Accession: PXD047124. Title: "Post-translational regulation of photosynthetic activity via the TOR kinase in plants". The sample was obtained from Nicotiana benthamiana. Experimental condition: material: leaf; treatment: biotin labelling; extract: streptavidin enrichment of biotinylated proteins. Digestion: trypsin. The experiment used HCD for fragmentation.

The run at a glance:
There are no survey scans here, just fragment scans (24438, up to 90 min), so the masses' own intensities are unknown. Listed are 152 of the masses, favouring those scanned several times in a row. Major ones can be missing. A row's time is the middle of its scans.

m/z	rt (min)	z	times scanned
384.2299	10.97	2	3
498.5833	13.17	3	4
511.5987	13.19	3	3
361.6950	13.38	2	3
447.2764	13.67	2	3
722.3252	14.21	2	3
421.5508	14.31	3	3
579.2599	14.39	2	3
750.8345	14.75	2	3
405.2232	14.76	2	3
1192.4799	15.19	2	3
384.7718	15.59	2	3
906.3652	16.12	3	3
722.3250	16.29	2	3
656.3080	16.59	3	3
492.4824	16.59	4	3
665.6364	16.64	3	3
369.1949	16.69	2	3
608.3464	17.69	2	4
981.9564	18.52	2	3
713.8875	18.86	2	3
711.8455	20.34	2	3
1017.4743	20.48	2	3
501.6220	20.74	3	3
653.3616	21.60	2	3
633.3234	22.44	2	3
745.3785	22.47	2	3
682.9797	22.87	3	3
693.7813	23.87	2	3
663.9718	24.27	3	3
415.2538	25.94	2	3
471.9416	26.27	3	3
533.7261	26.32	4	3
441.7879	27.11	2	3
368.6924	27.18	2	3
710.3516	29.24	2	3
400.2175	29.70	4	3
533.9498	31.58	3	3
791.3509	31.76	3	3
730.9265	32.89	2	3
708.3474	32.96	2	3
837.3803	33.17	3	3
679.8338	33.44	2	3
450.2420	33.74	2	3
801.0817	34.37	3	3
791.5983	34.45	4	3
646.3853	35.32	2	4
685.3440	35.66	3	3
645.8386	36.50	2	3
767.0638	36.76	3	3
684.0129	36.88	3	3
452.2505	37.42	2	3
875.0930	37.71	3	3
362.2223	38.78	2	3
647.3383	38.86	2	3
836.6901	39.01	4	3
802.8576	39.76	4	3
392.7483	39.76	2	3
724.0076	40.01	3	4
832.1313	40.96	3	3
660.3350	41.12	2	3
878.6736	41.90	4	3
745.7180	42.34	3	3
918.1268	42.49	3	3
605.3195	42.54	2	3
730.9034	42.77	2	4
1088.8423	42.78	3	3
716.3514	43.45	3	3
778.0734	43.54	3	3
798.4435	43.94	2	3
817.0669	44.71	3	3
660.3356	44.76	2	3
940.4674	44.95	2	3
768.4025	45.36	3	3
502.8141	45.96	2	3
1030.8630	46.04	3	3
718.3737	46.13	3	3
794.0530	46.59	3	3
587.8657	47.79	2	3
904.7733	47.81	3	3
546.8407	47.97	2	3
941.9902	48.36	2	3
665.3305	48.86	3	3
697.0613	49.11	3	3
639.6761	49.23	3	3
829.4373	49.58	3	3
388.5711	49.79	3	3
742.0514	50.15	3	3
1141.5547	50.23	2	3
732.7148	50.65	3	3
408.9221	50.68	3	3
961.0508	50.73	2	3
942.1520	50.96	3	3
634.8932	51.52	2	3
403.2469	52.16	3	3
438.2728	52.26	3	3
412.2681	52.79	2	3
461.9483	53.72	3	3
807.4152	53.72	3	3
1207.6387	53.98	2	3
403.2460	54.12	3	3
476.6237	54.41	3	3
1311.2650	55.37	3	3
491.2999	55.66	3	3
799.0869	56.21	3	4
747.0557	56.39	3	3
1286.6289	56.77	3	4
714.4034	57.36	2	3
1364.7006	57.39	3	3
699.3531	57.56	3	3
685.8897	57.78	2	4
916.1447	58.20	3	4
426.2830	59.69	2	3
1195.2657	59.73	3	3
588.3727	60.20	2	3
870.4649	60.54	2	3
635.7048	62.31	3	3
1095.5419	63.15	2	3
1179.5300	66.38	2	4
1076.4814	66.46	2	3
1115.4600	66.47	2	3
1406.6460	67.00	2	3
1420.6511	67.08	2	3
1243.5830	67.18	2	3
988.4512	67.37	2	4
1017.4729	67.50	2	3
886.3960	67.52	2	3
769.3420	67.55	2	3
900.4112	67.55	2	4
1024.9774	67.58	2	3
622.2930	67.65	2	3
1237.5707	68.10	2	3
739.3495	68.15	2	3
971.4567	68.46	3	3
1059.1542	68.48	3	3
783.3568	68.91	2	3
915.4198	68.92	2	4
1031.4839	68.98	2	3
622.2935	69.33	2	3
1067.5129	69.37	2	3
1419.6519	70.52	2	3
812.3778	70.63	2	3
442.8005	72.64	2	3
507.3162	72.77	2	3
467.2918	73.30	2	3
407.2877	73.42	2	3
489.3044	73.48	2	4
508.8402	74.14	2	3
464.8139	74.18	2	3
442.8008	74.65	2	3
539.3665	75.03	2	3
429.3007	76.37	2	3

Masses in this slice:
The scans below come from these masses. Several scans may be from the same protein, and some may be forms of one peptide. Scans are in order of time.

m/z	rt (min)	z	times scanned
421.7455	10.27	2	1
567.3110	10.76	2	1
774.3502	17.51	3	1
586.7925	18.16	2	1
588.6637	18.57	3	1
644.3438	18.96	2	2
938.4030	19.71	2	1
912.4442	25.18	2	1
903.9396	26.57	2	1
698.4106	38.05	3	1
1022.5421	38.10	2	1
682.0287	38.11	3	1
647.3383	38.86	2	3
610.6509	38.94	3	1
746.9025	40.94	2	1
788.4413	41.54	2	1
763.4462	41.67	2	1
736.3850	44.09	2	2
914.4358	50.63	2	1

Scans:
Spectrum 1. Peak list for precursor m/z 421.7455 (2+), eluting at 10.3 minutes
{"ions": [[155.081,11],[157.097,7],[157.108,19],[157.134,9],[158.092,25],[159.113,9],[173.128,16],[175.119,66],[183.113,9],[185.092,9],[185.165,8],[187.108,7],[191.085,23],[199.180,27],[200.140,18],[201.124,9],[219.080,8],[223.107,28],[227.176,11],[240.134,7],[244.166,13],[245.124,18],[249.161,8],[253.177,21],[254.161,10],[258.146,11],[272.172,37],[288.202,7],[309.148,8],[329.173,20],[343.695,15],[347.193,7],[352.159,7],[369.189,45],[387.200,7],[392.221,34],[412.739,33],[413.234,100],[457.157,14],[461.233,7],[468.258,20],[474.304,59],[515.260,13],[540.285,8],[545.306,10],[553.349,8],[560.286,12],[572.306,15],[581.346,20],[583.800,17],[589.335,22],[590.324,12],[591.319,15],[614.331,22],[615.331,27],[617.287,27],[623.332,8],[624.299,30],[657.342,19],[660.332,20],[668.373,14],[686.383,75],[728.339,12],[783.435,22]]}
Matches:
  RPDVISR	99%
Protein: Syntaxin-52-like (LOC104224075, A0A1U7W9Q4, Nicotiana sylvestris)
Matched peaks:
175.12  y(1)
474.30  y(4)
589.34  y(5)
686.38  y(6)
343.70  y(6)²⁺
254.16  b(2)
369.19  b(3)
468.26  b(4)
581.35  b(5)
668.37  b(6)
157.11  y(1)-H2O
158.09  y(1)-NH3
245.12  y(2)-NH3
572.31  y(5)-NH3
352.16  b(3)-NH3
553.35  a(5)
412.74  p-H2O²⁺
413.23  p-NH3²⁺
173.13  internal-IS-CO
183.11  internal-IS-H2O
201.12  internal-IS

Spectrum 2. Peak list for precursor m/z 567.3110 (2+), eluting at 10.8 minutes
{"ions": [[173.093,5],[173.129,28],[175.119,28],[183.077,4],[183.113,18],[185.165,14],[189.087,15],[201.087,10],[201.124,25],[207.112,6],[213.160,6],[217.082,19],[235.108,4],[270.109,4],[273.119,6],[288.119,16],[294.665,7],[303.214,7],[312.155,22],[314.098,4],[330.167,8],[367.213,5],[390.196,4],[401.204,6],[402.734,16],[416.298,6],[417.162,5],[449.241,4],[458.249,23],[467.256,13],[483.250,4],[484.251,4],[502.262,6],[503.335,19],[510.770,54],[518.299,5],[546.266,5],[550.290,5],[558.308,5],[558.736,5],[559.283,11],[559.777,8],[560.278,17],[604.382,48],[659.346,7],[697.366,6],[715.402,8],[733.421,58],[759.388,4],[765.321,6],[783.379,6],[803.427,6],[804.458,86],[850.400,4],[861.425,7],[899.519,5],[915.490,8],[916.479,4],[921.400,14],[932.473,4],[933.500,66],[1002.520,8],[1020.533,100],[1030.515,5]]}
Matches:
  ISEAETSIKR	99%
Protein: Plastidic glucose transporter 4 (LOC107762067, A0A1S3X785, Nicotiana tabacum)
Matched peaks:
175.12  y(1)
303.21  y(2)
416.30  y(3)
503.34  y(4)
604.38  y(5)
733.42  y(6)
367.21  y(6)²⁺
804.46  y(7)
402.73  y(7)²⁺
933.50  y(8)
467.26  y(8)²⁺
1020.53  y(9)
510.77  y(9)²⁺
201.12  b(2)
330.17  b(3)
401.20  b(4)
915.49  y(8)-H2O
916.48  y(8)-NH3
458.25  y(8)-H2O²⁺
1002.52  y(9)-H2O
502.26  y(9)-NH3²⁺
183.11  b(2)-H2O
312.16  b(3)-H2O
173.13  a(2)
558.31  p-H2O²⁺
173.09  internal-EA-CO
183.08  internal-EA-H2O
189.09  internal-TS
201.09  internal-EA
217.08  internal-SE
270.11  internal-SEA-H2O
288.12  internal-SEA
417.16  internal-SEAE

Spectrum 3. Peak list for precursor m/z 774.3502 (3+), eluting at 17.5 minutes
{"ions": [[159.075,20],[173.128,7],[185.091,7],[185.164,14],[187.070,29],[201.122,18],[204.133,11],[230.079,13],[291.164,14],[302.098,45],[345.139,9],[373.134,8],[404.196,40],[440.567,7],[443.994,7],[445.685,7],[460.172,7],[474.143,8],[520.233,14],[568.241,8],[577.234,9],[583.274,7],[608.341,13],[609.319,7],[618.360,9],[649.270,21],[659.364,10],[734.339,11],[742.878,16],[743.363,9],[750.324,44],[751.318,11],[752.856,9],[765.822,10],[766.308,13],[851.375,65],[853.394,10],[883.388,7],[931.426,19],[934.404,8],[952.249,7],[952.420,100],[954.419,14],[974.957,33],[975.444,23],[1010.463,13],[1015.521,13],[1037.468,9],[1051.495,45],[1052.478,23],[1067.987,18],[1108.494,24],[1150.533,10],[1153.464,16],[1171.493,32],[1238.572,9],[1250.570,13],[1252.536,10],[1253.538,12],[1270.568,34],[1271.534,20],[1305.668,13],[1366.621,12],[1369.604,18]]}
Matches:
  ADDASSAVTHDTVVTTTENDSGK	99%
Protein: Dentin sialophosphoprotein (LOC104230006, A0A1U7WM55, Nicotiana sylvestris)
Matched peaks:
204.13  y(2)
291.16  y(3)
520.23  y(5)
649.27  y(6)
750.32  y(7)
851.38  y(8)
952.42  y(9)
1051.50  y(10)
1366.62  y(13)
931.43  y(18)²⁺
974.96  y(19)²⁺
1010.46  y(20)²⁺
1067.99  y(21)²⁺
187.07  b(2)
302.10  b(3)
373.13  b(4)
460.17  b(5)
1171.49  b(12)
1270.57  b(13)
1369.60  b(14)
934.40  y(9)-H2O
1153.46  b(12)-H2O
577.23  b(12)-H2O²⁺
1252.54  b(13)-H2O
159.08  a(2)
345.14  a(4)
173.13  internal-VT-CO
201.12  internal-VT
1253.54  b(13)-H2O M+1

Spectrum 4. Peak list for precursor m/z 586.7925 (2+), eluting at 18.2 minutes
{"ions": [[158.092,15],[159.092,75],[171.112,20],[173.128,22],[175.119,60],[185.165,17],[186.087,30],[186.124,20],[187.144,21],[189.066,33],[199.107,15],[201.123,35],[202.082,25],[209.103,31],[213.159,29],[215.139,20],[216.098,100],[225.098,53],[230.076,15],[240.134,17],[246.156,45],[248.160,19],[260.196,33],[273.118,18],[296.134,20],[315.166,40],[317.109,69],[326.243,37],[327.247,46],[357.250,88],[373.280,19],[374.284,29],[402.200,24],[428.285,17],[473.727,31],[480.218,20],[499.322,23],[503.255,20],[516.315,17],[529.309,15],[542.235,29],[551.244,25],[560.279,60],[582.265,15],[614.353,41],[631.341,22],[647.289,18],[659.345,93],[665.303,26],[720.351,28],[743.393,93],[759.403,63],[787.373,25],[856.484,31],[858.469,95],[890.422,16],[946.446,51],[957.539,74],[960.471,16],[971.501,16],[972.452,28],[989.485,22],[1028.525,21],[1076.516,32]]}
Matches:
  SGGDIEDAAPLK	99%
Protein: Plastidic glucose transporter 4 (LOC107762067, A0A1S3X785, Nicotiana tabacum)
Matched peaks:
260.20  y(2)
357.25  y(3)
428.29  y(4)
499.32  y(5)
614.35  y(6)
743.39  y(7)
856.48  y(8)
971.50  y(9)
1028.53  y(10)
202.08  b(3)
317.11  b(4)
230.08  internal-GGD
240.13  internal-AAP

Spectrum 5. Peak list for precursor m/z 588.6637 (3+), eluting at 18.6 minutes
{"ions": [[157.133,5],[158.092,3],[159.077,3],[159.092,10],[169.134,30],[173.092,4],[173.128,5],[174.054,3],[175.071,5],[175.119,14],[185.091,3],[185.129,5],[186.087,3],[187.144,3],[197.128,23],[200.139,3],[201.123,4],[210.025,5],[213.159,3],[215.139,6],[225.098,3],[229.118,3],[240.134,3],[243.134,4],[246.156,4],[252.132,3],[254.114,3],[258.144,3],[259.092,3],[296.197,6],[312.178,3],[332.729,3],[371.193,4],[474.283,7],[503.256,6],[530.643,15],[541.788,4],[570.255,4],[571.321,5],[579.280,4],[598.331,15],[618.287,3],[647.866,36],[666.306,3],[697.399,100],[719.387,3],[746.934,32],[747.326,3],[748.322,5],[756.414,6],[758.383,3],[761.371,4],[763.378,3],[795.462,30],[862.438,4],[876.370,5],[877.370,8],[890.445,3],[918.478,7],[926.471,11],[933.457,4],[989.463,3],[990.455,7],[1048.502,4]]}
Matches:
  SSPVVVIRPAPSAPSGSR	99%
Protein: Uncharacterized protein LOC104220743 (LOC104220743, A0A1U7VUE3, Nicotiana sylvestris)
Matched peaks:
175.12  y(1)
503.26  y(5)
252.13  y(5)²⁺
758.38  y(8)
926.47  y(10)
541.79  y(11)²⁺
598.33  y(12)²⁺
647.87  y(13)²⁺
697.40  y(14)²⁺
746.93  y(15)²⁺
795.46  y(16)²⁺
530.64  y(16)³⁺
175.07  b(2)
371.19  b(4)
158.09  y(1)-NH3
254.11  b(3)-H2O
159.08  internal-SA
169.13  internal-PV-CO
185.09  internal-SP
197.13  internal-PV
213.16  internal-VI
296.20  internal-PVV

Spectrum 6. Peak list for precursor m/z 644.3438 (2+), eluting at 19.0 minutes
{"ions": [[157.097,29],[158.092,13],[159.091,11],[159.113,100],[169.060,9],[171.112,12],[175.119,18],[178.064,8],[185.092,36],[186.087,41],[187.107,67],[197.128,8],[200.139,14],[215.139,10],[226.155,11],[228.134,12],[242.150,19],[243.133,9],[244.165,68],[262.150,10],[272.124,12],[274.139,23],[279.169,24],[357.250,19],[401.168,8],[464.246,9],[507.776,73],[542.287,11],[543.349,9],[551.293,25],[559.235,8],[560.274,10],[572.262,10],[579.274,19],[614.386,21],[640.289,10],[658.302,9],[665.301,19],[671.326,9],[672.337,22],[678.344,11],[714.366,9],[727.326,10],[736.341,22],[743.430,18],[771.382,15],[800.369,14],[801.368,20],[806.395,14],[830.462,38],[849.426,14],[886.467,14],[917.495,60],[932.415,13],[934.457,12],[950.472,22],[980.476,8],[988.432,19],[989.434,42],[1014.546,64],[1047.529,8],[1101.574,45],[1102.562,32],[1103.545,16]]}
Matches:
  SVSPSSEASVLPK	99%
Protein: Haloacid dehalogenase-like hydrolase domain-containing protein At3g48420 (LOC104238432, A0A1U7XN87, Nicotiana sylvestris)
Matched peaks:
244.17  y(2)
357.25  y(3)
543.35  y(5)
614.39  y(6)
743.43  y(7)
830.46  y(8)
917.50  y(9)
1014.55  y(10)
507.78  y(10)²⁺
1101.57  y(11)
551.29  y(11)²⁺
187.11  b(2)
274.14  b(3)
226.16  y(2)-H2O
542.29  y(11)-H2O²⁺
727.33  b(8)-H2O
159.11  a(2)
157.10  internal-SP-CO
185.09  internal-SP
272.12  internal-SPS
401.17  internal-PSSE
559.24  internal-PSSEAS

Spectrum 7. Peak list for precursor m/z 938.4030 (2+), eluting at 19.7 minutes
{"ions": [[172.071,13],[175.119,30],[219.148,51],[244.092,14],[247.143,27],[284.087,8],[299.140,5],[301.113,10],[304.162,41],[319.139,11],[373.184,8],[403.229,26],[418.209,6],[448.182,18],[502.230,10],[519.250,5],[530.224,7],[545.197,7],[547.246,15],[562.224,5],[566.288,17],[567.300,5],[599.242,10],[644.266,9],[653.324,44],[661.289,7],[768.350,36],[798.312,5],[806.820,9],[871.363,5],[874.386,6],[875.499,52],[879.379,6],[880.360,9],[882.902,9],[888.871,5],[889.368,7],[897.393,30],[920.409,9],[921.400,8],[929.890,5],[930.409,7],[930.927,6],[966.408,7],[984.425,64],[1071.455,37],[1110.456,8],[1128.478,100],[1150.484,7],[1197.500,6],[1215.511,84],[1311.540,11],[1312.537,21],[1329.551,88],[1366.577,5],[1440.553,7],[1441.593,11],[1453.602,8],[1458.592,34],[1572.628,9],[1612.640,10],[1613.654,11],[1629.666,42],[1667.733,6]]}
Matches:
  VFGNENSGSSEDSYVER	99%
Protein: Golgin candidate 6 (LOC104215205, A0A1U7V4Z0, Nicotiana sylvestris)
Matched peaks:
175.12  y(1)
403.23  y(3)
566.29  y(4)
653.32  y(5)
768.35  y(6)
897.39  y(7)
984.43  y(8)
1071.46  y(9)
1128.48  y(10)
1215.51  y(11)
1329.55  y(12)
1458.59  y(13)
1629.67  y(15)
888.87  y(16)²⁺
247.14  b(2)
304.16  b(3)
418.21  b(4)
547.25  b(5)
661.29  b(6)
1572.63  b(15)
879.38  y(7)-H2O
880.36  y(7)-NH3
966.41  y(8)-H2O
1110.46  y(10)-H2O
1197.50  y(11)-H2O
1311.54  y(12)-H2O
1312.54  y(12)-NH3
1612.64  y(15)-NH3
806.82  y(15)-NH3²⁺
530.22  b(5)-NH3
644.27  b(6)-NH3
219.15  a(2)
929.89  p-NH3²⁺
172.07  internal-GN
244.09  internal-NE
301.11  internal-GNE
319.14  internal-FGN
448.18  internal-FGNE
889.37  y(16)²⁺ M+1
1613.65  y(15)-NH3 M+1

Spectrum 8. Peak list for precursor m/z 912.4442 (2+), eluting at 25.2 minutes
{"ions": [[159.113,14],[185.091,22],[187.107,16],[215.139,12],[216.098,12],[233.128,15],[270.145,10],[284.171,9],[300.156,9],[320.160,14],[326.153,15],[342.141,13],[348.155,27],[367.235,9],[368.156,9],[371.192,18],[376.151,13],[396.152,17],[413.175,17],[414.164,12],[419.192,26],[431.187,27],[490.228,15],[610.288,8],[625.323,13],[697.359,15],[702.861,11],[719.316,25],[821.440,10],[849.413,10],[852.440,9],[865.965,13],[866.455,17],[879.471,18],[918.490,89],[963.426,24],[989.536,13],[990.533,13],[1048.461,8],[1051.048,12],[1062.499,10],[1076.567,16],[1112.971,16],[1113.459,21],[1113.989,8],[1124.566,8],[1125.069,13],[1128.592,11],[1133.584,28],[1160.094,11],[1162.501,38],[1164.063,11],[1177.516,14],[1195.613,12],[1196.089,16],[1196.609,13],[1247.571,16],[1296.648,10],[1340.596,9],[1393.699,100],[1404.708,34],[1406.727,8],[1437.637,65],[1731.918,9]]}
Matches:
  SGSQAPYGSAPPVTFTEK	90%
Protein: Uncharacterized protein LOC104220743 (LOC104220743, A0A1U7VUE3, Nicotiana sylvestris)
Matched peaks:
625.32  y(5)
821.44  y(7)
918.49  y(8)
989.54  y(9)
1076.57  y(10)
1133.58  y(11)
1296.65  y(12)
1393.70  y(13)
697.36  y(13)²⁺
431.19  b(5)
342.14  b(4)-H2O
413.18  b(5)-H2O
414.16  b(5)-NH3
216.10  internal-GSA
990.53  y(9) M+1

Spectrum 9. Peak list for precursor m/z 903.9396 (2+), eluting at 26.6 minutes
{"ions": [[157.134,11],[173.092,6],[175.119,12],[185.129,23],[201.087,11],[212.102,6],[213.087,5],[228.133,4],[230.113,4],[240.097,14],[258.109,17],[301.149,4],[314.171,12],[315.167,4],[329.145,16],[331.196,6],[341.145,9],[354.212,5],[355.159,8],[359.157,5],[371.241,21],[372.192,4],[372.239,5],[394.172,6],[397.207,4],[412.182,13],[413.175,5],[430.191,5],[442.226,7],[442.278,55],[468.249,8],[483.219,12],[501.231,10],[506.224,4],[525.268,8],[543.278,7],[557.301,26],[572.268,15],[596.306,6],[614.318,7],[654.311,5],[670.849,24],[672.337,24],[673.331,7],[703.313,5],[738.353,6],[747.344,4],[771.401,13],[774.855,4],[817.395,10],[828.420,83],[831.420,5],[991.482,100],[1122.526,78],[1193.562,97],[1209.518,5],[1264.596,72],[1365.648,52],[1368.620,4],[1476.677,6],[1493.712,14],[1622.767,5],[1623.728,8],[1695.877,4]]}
Matches:
  IAEQTAAMYGVDDAPVR	99%
Protein: Uncharacterized protein LOC104230414 (LOC104230414, A0A1U7X4X5, Nicotiana sylvestris)
Matched peaks:
175.12  y(1)
371.24  y(3)
442.28  y(4)
557.30  y(5)
672.34  y(6)
771.40  y(7)
828.42  y(8)
991.48  y(9)
1122.53  y(10)
1193.56  y(11)
1264.60  y(12)
1365.65  y(13)
1493.71  y(14)
185.13  b(2)
314.17  b(3)
442.23  b(4)
543.28  b(5)
614.32  b(6)
354.21  y(3)-NH3
1476.68  y(14)-NH3
738.35  y(14)-H2O²⁺
525.27  b(5)-H2O
596.31  b(6)-H2O
157.13  a(2)
173.09  internal-TA
201.09  internal-AE
212.10  internal-QT-H2O
230.11  internal-QT
240.10  internal-EQ-H2O
258.11  internal-EQ
301.15  internal-QTA
329.15  internal-AEQ
341.15  internal-EQT-H2O
359.16  internal-EQT
430.19  internal-AEQT

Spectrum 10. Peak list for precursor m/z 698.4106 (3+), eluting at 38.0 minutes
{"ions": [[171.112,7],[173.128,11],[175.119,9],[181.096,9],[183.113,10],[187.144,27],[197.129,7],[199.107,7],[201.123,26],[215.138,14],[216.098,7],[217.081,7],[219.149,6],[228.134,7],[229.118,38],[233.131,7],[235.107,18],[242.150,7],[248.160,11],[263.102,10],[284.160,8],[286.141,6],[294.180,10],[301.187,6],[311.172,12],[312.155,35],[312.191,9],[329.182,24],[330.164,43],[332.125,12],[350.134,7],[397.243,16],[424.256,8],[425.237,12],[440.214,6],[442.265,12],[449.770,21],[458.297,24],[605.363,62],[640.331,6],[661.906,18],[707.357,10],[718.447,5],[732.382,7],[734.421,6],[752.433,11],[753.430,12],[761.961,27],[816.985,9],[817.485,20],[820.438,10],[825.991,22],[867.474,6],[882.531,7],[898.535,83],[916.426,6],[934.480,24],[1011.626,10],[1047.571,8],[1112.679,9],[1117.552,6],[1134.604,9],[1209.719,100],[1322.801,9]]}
Matches:
  LDTLQSLLPTLPSKQPLTK	99%
Protein: Syntaxin-52-like (LOC104224075, A0A1U7W9Q4, Nicotiana sylvestris)
Matched peaks:
248.16  y(2)
458.30  y(4)
898.54  y(8)
449.77  y(8)²⁺
1011.63  y(9)
1209.72  y(11)
605.36  y(11)²⁺
1322.80  y(12)
661.91  y(12)²⁺
718.45  y(13)²⁺
761.96  y(14)²⁺
825.99  y(15)²⁺
882.53  y(16)²⁺
229.12  b(2)
330.16  b(3)
816.99  y(15)-H2O²⁺
817.49  y(15)-NH3²⁺
312.16  b(3)-H2O
425.24  b(4)-H2O
640.33  b(6)-H2O
867.47  b(8)-NH3
201.12  a(2)
171.11  internal-PT-CO
181.10  internal-PT-H2O
187.14  internal-TL-CO
197.13  internal-TL-H2O
199.11  internal-PT
215.14  internal-TL
216.10  internal-QS
217.08  internal-DT
242.15  internal-LQ
294.18  internal-LPT-H2O
311.17  internal-LQS-H2O
312.19  internal-LPT
329.18  internal-LQS
442.27  internal-LQSL

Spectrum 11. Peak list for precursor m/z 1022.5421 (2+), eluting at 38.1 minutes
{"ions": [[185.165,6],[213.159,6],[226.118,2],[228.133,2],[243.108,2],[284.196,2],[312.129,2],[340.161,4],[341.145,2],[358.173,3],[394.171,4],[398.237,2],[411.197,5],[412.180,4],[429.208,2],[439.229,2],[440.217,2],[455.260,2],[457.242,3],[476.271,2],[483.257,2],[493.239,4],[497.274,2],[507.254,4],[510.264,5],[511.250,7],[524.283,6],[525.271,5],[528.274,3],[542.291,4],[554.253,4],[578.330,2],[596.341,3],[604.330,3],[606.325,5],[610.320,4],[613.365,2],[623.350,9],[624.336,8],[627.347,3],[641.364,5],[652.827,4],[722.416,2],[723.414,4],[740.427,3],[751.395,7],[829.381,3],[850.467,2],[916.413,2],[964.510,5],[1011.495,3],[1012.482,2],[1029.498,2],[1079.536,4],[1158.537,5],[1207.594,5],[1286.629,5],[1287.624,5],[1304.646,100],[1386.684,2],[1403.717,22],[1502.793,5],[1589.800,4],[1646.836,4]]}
Matches:
  VIANGSVVPGADNVFQSLEK	99%
Protein: Uncharacterized protein LOC104230414 (LOC104230414, A0A1U7X4X5, Nicotiana sylvestris)
Matched peaks:
476.27  y(4)
604.33  y(5)
751.40  y(6)
850.47  y(7)
964.51  y(8)
1079.54  y(9)
1207.59  y(11)
1304.65  y(12)
652.83  y(12)²⁺
1403.72  y(13)
1502.79  y(14)
1589.80  y(15)
1646.84  y(16)
213.16  b(2)
284.20  b(3)
398.24  b(4)
455.26  b(5)
542.29  b(6)
641.36  b(7)
740.43  b(8)
1286.63  y(12)-H2O
1287.62  y(12)-NH3
1386.68  y(13)-NH3
524.28  b(6)-H2O
525.27  b(6)-NH3
623.35  b(7)-H2O
624.34  b(7)-NH3
722.42  b(8)-H2O
185.17  a(2)
613.37  a(7)
226.12  internal-PGA
243.11  internal-ANG
341.15  internal-PGAD
358.17  internal-NGSV
554.25  internal-PGADNV

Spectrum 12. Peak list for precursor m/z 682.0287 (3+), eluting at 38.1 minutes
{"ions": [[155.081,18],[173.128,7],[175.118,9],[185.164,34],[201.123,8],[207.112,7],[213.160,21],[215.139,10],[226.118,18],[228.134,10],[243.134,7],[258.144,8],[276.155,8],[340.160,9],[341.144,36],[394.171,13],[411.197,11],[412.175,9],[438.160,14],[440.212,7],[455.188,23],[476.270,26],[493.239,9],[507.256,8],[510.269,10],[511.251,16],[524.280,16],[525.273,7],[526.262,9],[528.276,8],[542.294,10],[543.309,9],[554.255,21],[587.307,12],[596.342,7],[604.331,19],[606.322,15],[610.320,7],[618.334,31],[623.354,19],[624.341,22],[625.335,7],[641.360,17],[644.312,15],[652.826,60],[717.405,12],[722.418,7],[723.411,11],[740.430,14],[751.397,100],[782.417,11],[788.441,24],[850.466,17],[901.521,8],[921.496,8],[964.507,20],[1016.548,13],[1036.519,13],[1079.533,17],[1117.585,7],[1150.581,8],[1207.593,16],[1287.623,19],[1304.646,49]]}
Same neutral mass as scan 11, at another charge and at about the same time. The peaks in common include scan 11's y(5), y(6), y(7), y(8), y(9), y(11), y(12) and y(12)²⁺.
Matches:
  VIANGSVVPGADNVFQSLEK	99%
Protein: Uncharacterized protein LOC104230414 (LOC104230414, A0A1U7X4X5, Nicotiana sylvestris)
Matched peaks:
276.16  y(2)
476.27  y(4)
604.33  y(5)
751.40  y(6)
850.47  y(7)
964.51  y(8)
1079.53  y(9)
1150.58  y(10)
1207.59  y(11)
1304.65  y(12)
652.83  y(12)²⁺
213.16  b(2)
542.29  b(6)
641.36  b(7)
740.43  b(8)
258.14  y(2)-H2O
587.31  y(5)-NH3
1287.62  y(12)-NH3
644.31  y(12)-NH3²⁺
524.28  b(6)-H2O
623.35  b(7)-H2O
722.42  b(8)-H2O
185.16  a(2)
155.08  internal-PG
173.13  internal-SL-CO
201.12  internal-SL
215.14  internal-LE-CO
226.12  internal-PGA
243.13  internal-LE
341.14  internal-PGAD
455.19  internal-PGADN
554.26  internal-PGADNV

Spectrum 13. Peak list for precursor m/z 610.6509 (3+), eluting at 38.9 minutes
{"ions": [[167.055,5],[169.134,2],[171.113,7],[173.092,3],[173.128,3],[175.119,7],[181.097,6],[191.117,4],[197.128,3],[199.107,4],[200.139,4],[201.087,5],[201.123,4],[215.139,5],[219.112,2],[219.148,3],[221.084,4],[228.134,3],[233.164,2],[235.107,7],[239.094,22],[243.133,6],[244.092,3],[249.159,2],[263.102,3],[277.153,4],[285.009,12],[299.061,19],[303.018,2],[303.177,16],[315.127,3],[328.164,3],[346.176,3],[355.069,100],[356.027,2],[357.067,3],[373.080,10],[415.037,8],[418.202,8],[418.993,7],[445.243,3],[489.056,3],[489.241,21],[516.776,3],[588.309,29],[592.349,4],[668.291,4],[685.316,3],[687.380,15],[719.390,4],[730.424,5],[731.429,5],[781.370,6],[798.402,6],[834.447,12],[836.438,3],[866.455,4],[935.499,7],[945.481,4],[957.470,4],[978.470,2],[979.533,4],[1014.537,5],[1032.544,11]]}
Matches:
  EAAENIGLPTFVVADAGR	99%
Protein: peptidyl-tRNA hydrolase (LOC104228406, A0A1U7WWW3, Nicotiana sylvestris)
Matched peaks:
175.12  y(1)
303.18  y(3)
418.20  y(4)
489.24  y(5)
588.31  y(6)
687.38  y(7)
834.45  y(8)
935.50  y(9)
1032.54  y(10)
516.78  y(10)²⁺
201.09  b(2)
685.32  b(7)
798.40  b(8)
1014.54  y(10)-H2O
668.29  b(7)-NH3
781.37  b(8)-NH3
173.09  a(2)
244.09  internal-DAG
315.13  internal-AEN
328.16  internal-PTF-H2O
346.18  internal-PTF
445.24  internal-PTFV

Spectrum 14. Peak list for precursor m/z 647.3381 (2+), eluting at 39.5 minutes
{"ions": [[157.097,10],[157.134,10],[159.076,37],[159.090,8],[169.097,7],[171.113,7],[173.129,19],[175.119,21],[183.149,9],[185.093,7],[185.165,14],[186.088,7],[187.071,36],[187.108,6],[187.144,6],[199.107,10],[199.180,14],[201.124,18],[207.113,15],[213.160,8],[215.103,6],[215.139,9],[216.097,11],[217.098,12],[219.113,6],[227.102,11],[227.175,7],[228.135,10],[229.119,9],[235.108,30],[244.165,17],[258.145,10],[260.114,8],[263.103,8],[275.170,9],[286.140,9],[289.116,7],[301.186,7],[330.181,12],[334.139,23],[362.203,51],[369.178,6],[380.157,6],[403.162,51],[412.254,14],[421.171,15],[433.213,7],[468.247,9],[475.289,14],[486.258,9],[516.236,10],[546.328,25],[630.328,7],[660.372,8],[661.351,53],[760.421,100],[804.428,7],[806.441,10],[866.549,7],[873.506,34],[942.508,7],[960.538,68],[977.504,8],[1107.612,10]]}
Matches:
  DAFSIVDAISQK	99%
Protein: Golgin candidate 6 (LOC104215205, A0A1U7V4Z0, Nicotiana sylvestris)
Matched peaks:
275.17  y(2)
362.20  y(3)
475.29  y(4)
546.33  y(5)
661.35  y(6)
760.42  y(7)
873.51  y(8)
960.54  y(9)
1107.61  y(10)
187.07  b(2)
334.14  b(3)
421.17  b(4)
258.15  y(2)-NH3
403.16  b(4)-H2O
159.08  a(2)
173.13  internal-SI-CO
185.17  internal-IV-CO
187.11  internal-VD-CO
201.12  internal-SI
207.11  internal-FS-CO
213.16  internal-IV
215.10  internal-VD
216.10  internal-SQ
217.10  internal-FS-H2O
219.11  internal-AF
235.11  internal-FS
286.14  internal-VDA

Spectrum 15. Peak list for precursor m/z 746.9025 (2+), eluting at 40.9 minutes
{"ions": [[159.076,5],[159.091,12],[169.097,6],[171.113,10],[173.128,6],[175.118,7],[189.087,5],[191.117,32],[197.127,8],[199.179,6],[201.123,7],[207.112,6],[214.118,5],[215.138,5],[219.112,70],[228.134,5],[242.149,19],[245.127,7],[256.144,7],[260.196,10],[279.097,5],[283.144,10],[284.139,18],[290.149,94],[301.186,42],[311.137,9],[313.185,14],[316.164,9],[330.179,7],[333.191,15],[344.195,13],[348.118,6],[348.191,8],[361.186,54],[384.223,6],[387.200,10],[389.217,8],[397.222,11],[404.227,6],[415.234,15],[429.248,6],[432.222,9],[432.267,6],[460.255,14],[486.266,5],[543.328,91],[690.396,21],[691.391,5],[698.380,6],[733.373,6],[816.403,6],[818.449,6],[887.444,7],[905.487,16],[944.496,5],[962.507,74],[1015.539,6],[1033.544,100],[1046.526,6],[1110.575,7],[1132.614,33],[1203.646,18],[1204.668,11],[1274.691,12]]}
Matches:
  AFAAVAGSQFPWLK	99%
Protein: Uncharacterized protein LOC104230414 (LOC104230414, A0A1U7X4X5, Nicotiana sylvestris)
Matched peaks:
260.20  y(2)
543.33  y(4)
690.40  y(5)
818.45  y(6)
905.49  y(7)
962.51  y(8)
1033.54  y(9)
1132.61  y(10)
1203.65  y(11)
1274.69  y(12)
219.11  b(2)
290.15  b(3)
361.19  b(4)
460.26  b(5)
429.25  y(3)-NH3
944.50  y(8)-H2O
1015.54  y(9)-H2O
191.12  a(2)
333.19  a(4)
171.11  internal-AV
228.13  internal-VAG
242.15  internal-AAV
245.13  internal-FP
256.14  internal-PW-CO
284.14  internal-PW
313.19  internal-AAVA
389.22  internal-FAAV
397.22  internal-PWL
159.09  W immonium

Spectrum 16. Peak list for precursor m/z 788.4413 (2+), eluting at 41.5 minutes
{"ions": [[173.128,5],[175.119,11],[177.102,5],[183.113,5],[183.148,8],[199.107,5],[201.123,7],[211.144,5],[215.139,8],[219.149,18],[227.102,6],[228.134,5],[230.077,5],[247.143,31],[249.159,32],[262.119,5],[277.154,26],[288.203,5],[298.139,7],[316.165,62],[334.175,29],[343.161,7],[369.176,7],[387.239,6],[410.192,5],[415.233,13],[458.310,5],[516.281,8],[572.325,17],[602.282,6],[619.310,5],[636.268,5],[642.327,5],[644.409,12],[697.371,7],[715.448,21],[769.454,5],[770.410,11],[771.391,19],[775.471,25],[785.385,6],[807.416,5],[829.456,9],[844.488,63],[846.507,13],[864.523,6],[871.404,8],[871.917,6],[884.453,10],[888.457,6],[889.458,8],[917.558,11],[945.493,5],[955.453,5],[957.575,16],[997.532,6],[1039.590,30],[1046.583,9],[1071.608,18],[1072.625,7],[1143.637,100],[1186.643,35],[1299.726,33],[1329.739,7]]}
Matches:
  IYLDNIEASVAVLR	99%
Protein: Uncharacterized protein LOC104230414 (LOC104230414, A0A1U7X4X5, Nicotiana sylvestris)
Matched peaks:
175.12  y(1)
288.20  y(2)
458.31  y(4)
644.41  y(6)
715.45  y(7)
844.49  y(8)
957.58  y(9)
1071.61  y(10)
1186.64  y(11)
1299.73  y(12)
277.15  b(2)
619.31  b(5)
602.28  b(5)-NH3
249.16  a(2)
343.16  internal-LDN

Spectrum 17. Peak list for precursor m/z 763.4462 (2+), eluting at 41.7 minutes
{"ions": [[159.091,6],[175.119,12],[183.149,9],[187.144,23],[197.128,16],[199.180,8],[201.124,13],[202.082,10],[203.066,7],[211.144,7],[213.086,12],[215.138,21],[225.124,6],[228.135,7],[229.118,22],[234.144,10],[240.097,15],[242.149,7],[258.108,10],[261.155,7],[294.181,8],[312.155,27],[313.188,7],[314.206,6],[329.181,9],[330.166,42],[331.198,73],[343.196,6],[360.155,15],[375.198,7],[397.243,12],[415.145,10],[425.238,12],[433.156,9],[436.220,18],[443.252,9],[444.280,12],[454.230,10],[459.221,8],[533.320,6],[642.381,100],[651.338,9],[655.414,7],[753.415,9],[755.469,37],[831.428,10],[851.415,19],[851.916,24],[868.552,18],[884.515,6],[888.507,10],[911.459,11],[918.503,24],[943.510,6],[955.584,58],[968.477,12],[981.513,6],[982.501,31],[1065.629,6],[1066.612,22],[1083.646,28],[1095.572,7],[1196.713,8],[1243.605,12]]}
Relative to scan 10, this peptide measures about 567.33 Da lighter. Recurring here: scan 10's b(2) and b(3). Moved by the same mass: that scan's y(8) to 331.20 (y(3) here), y(11) to 642.38 (y(6) here), y(12) to 755.47 (y(7) here).
Matches:
  LDTLQSLLPTLPSK	99%
Protein: Syntaxin-52-like (LOC104224075, A0A1U7W9Q4, Nicotiana sylvestris)
Matched peaks:
234.14  y(2)
331.20  y(3)
444.28  y(4)
642.38  y(6)
755.47  y(7)
868.55  y(8)
955.58  y(9)
1083.65  y(10)
1196.71  y(11)
229.12  b(2)
330.17  b(3)
443.25  b(4)
884.52  b(8)
313.19  y(3)-H2O
1065.63  y(10)-H2O
1066.61  y(10)-NH3
533.32  y(10)-H2O²⁺
312.16  b(3)-H2O
425.24  b(4)-H2O
753.42  b(7)-H2O
201.12  a(2)
183.15  internal-LP-CO
187.14  internal-TL-CO
197.13  internal-TL-H2O
211.14  internal-LP
215.14  internal-TL
242.15  internal-LQ
314.21  internal-SLL
329.18  internal-LQS
343.20  internal-TLQ
Likely co-fragmented peptide: EQLTIPDFVFQHDLEVNGGK [z=3] - b(2) 258.11, y(3) 261.16, y(4) 375.20, y(9) 968.48, y(11) 1243.61

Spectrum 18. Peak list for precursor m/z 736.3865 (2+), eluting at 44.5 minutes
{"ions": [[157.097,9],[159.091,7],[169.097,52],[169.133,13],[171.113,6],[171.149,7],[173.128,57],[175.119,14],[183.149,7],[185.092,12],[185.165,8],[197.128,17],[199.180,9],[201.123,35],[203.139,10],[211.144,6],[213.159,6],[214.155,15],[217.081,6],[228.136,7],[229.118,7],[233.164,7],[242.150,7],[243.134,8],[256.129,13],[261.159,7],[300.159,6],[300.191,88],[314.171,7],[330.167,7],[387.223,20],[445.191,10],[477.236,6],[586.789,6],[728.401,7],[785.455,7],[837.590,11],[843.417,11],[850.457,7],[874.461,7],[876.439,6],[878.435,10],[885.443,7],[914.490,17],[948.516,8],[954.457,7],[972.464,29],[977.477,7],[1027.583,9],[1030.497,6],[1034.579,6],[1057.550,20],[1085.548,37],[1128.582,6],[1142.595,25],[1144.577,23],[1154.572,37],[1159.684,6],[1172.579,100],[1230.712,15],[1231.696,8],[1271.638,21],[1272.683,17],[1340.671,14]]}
Matches:
  SLEDIERELSPAI	99%
Protein: Plastidic glucose transporter 4 (LOC107762067, A0A1S3X785, Nicotiana tabacum)
Matched peaks:
203.14  y(2)
300.19  y(3)
387.22  y(4)
785.46  y(7)
914.49  y(8)
1027.58  y(9)
1142.60  y(10)
1271.64  y(11)
201.12  b(2)
330.17  b(3)
445.19  b(4)
843.42  b(7)
972.46  b(8)
1085.55  b(9)
1172.58  b(10)
586.79  b(10)²⁺
1340.67  b(12)
954.46  b(8)-H2O
1154.57  b(10)-H2O
173.13  a(2)
1057.55  a(9)
1144.58  a(10)
157.10  internal-SP-CO
169.10  internal-PA
185.09  internal-SP
229.12  internal-DI
243.13  internal-LE
256.13  internal-SPA

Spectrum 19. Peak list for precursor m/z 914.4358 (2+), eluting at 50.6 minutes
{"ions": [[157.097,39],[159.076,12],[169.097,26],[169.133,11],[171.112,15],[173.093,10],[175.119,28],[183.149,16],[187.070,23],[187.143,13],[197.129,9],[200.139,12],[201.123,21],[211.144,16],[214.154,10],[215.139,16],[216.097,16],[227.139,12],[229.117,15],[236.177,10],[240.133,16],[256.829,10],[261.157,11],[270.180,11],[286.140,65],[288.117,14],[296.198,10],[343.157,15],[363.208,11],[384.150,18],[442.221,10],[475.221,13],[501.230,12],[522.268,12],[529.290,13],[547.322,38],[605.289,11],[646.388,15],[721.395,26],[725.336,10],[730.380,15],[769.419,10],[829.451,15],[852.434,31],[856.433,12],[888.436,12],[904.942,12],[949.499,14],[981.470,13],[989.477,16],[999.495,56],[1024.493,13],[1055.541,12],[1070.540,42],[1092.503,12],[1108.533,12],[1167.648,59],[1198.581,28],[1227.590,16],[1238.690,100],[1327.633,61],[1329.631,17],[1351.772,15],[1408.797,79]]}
Matches:
  DATNVEQAFMAMTSAIK	99%
Protein: Ras-related protein RABD2a-like (LOC104219392, A0A1U7W172, Nicotiana sylvestris)
Matched peaks:
721.40  y(7)
852.43  y(8)
999.50  y(9)
1070.54  y(10)
1198.58  y(11)
1327.63  y(12)
187.07  b(2)
288.12  b(3)
501.23  b(5)
384.15  b(4)-H2O
159.08  a(2)
343.16  internal-NVE

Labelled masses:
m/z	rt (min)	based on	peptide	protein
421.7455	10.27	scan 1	RPDVISR	Syntaxin-52-like (A0A1U7W9Q4)
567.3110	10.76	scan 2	ISEAETSIKR	Plastidic glucose transporter 4 (A0A1S3X785)
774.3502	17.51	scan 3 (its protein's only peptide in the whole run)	ADDASSAVTHDTVVTTTENDSGK	Dentin sialophosphoprotein (A0A1U7WM55) (rests on one peptide)
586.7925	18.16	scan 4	SGGDIEDAAPLK	Plastidic glucose transporter 4 (A0A1S3X785)
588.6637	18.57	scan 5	SSPVVVIRPAPSAPSGSR	Uncharacterized protein LOC104220743 (A0A1U7VUE3)
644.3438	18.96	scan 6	SVSPSSEASVLPK	Haloacid dehalogenase-like hydrolase domain-containing protein At3g48420 (A0A1U7XN87)
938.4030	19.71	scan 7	VFGNENSGSSEDSYVER	Golgin candidate 6 (A0A1U7V4Z0)
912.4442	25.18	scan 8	SGSQAPYGSAPPVTFTEK	Uncharacterized protein LOC104220743 (A0A1U7VUE3)
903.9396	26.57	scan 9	IAEQTAAMYGVDDAPVR	Uncharacterized protein LOC104230414 (A0A1U7X4X5)
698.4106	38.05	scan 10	LDTLQSLLPTLPSKQPLTK	Syntaxin-52-like (A0A1U7W9Q4)
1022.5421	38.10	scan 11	VIANGSVVPGADNVFQSLEK	Uncharacterized protein LOC104230414 (A0A1U7X4X5)
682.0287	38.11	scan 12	VIANGSVVPGADNVFQSLEK	Uncharacterized protein LOC104230414 (A0A1U7X4X5)
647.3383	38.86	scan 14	DAFSIVDAISQK	Golgin candidate 6 (A0A1U7V4Z0)
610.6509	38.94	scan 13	EAAENIGLPTFVVADAGR	peptidyl-tRNA hydrolase (A0A1U7WWW3)
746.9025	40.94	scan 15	AFAAVAGSQFPWLK	Uncharacterized protein LOC104230414 (A0A1U7X4X5)
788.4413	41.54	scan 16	IYLDNIEASVAVLR	Uncharacterized protein LOC104230414 (A0A1U7X4X5)
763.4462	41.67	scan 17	LDTLQSLLPTLPSK	Syntaxin-52-like (A0A1U7W9Q4)
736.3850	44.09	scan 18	SLEDIERELSPAI	Plastidic glucose transporter 4 (A0A1S3X785)
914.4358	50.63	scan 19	DATNVEQAFMAMTSAIK	Ras-related protein RABD2a-like (A0A1U7W172)

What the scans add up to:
- Scans 1, 10 and 17: 3 peptides of Syntaxin-52-like (LOC104224075, A0A1U7W9Q4, Nicotiana sylvestris). These scans cover residues 57-75 and 117-123 of its 231 residues.
- Scans 2, 4 and 18: 3 peptides of Plastidic glucose transporter 4 (LOC107762067, A0A1S3X785, Nicotiana tabacum). These scans cover residues 86-97, 298-307 and 535-547 of its 547 residues.
- Scans 5 and 8: 2 peptides of Uncharacterized protein LOC104220743 (LOC104220743, A0A1U7VUE3, Nicotiana sylvestris). These scans cover residues 317-334 and 424-441 of its 1161 residues.
- Scans 7 and 14: 2 peptides of Golgin candidate 6 (LOC104215205, A0A1U7V4Z0, Nicotiana sylvestris). These scans cover residues 14-30 and 594-605 of its 911 residues.
- Scans 9, 11, 12, 15 and 16: 4 peptides of Uncharacterized protein LOC104230414 (LOC104230414, A0A1U7X4X5, Nicotiana sylvestris). These scans cover residues 44-63, 72-88, 175-188 and 467-480 of its 587 residues.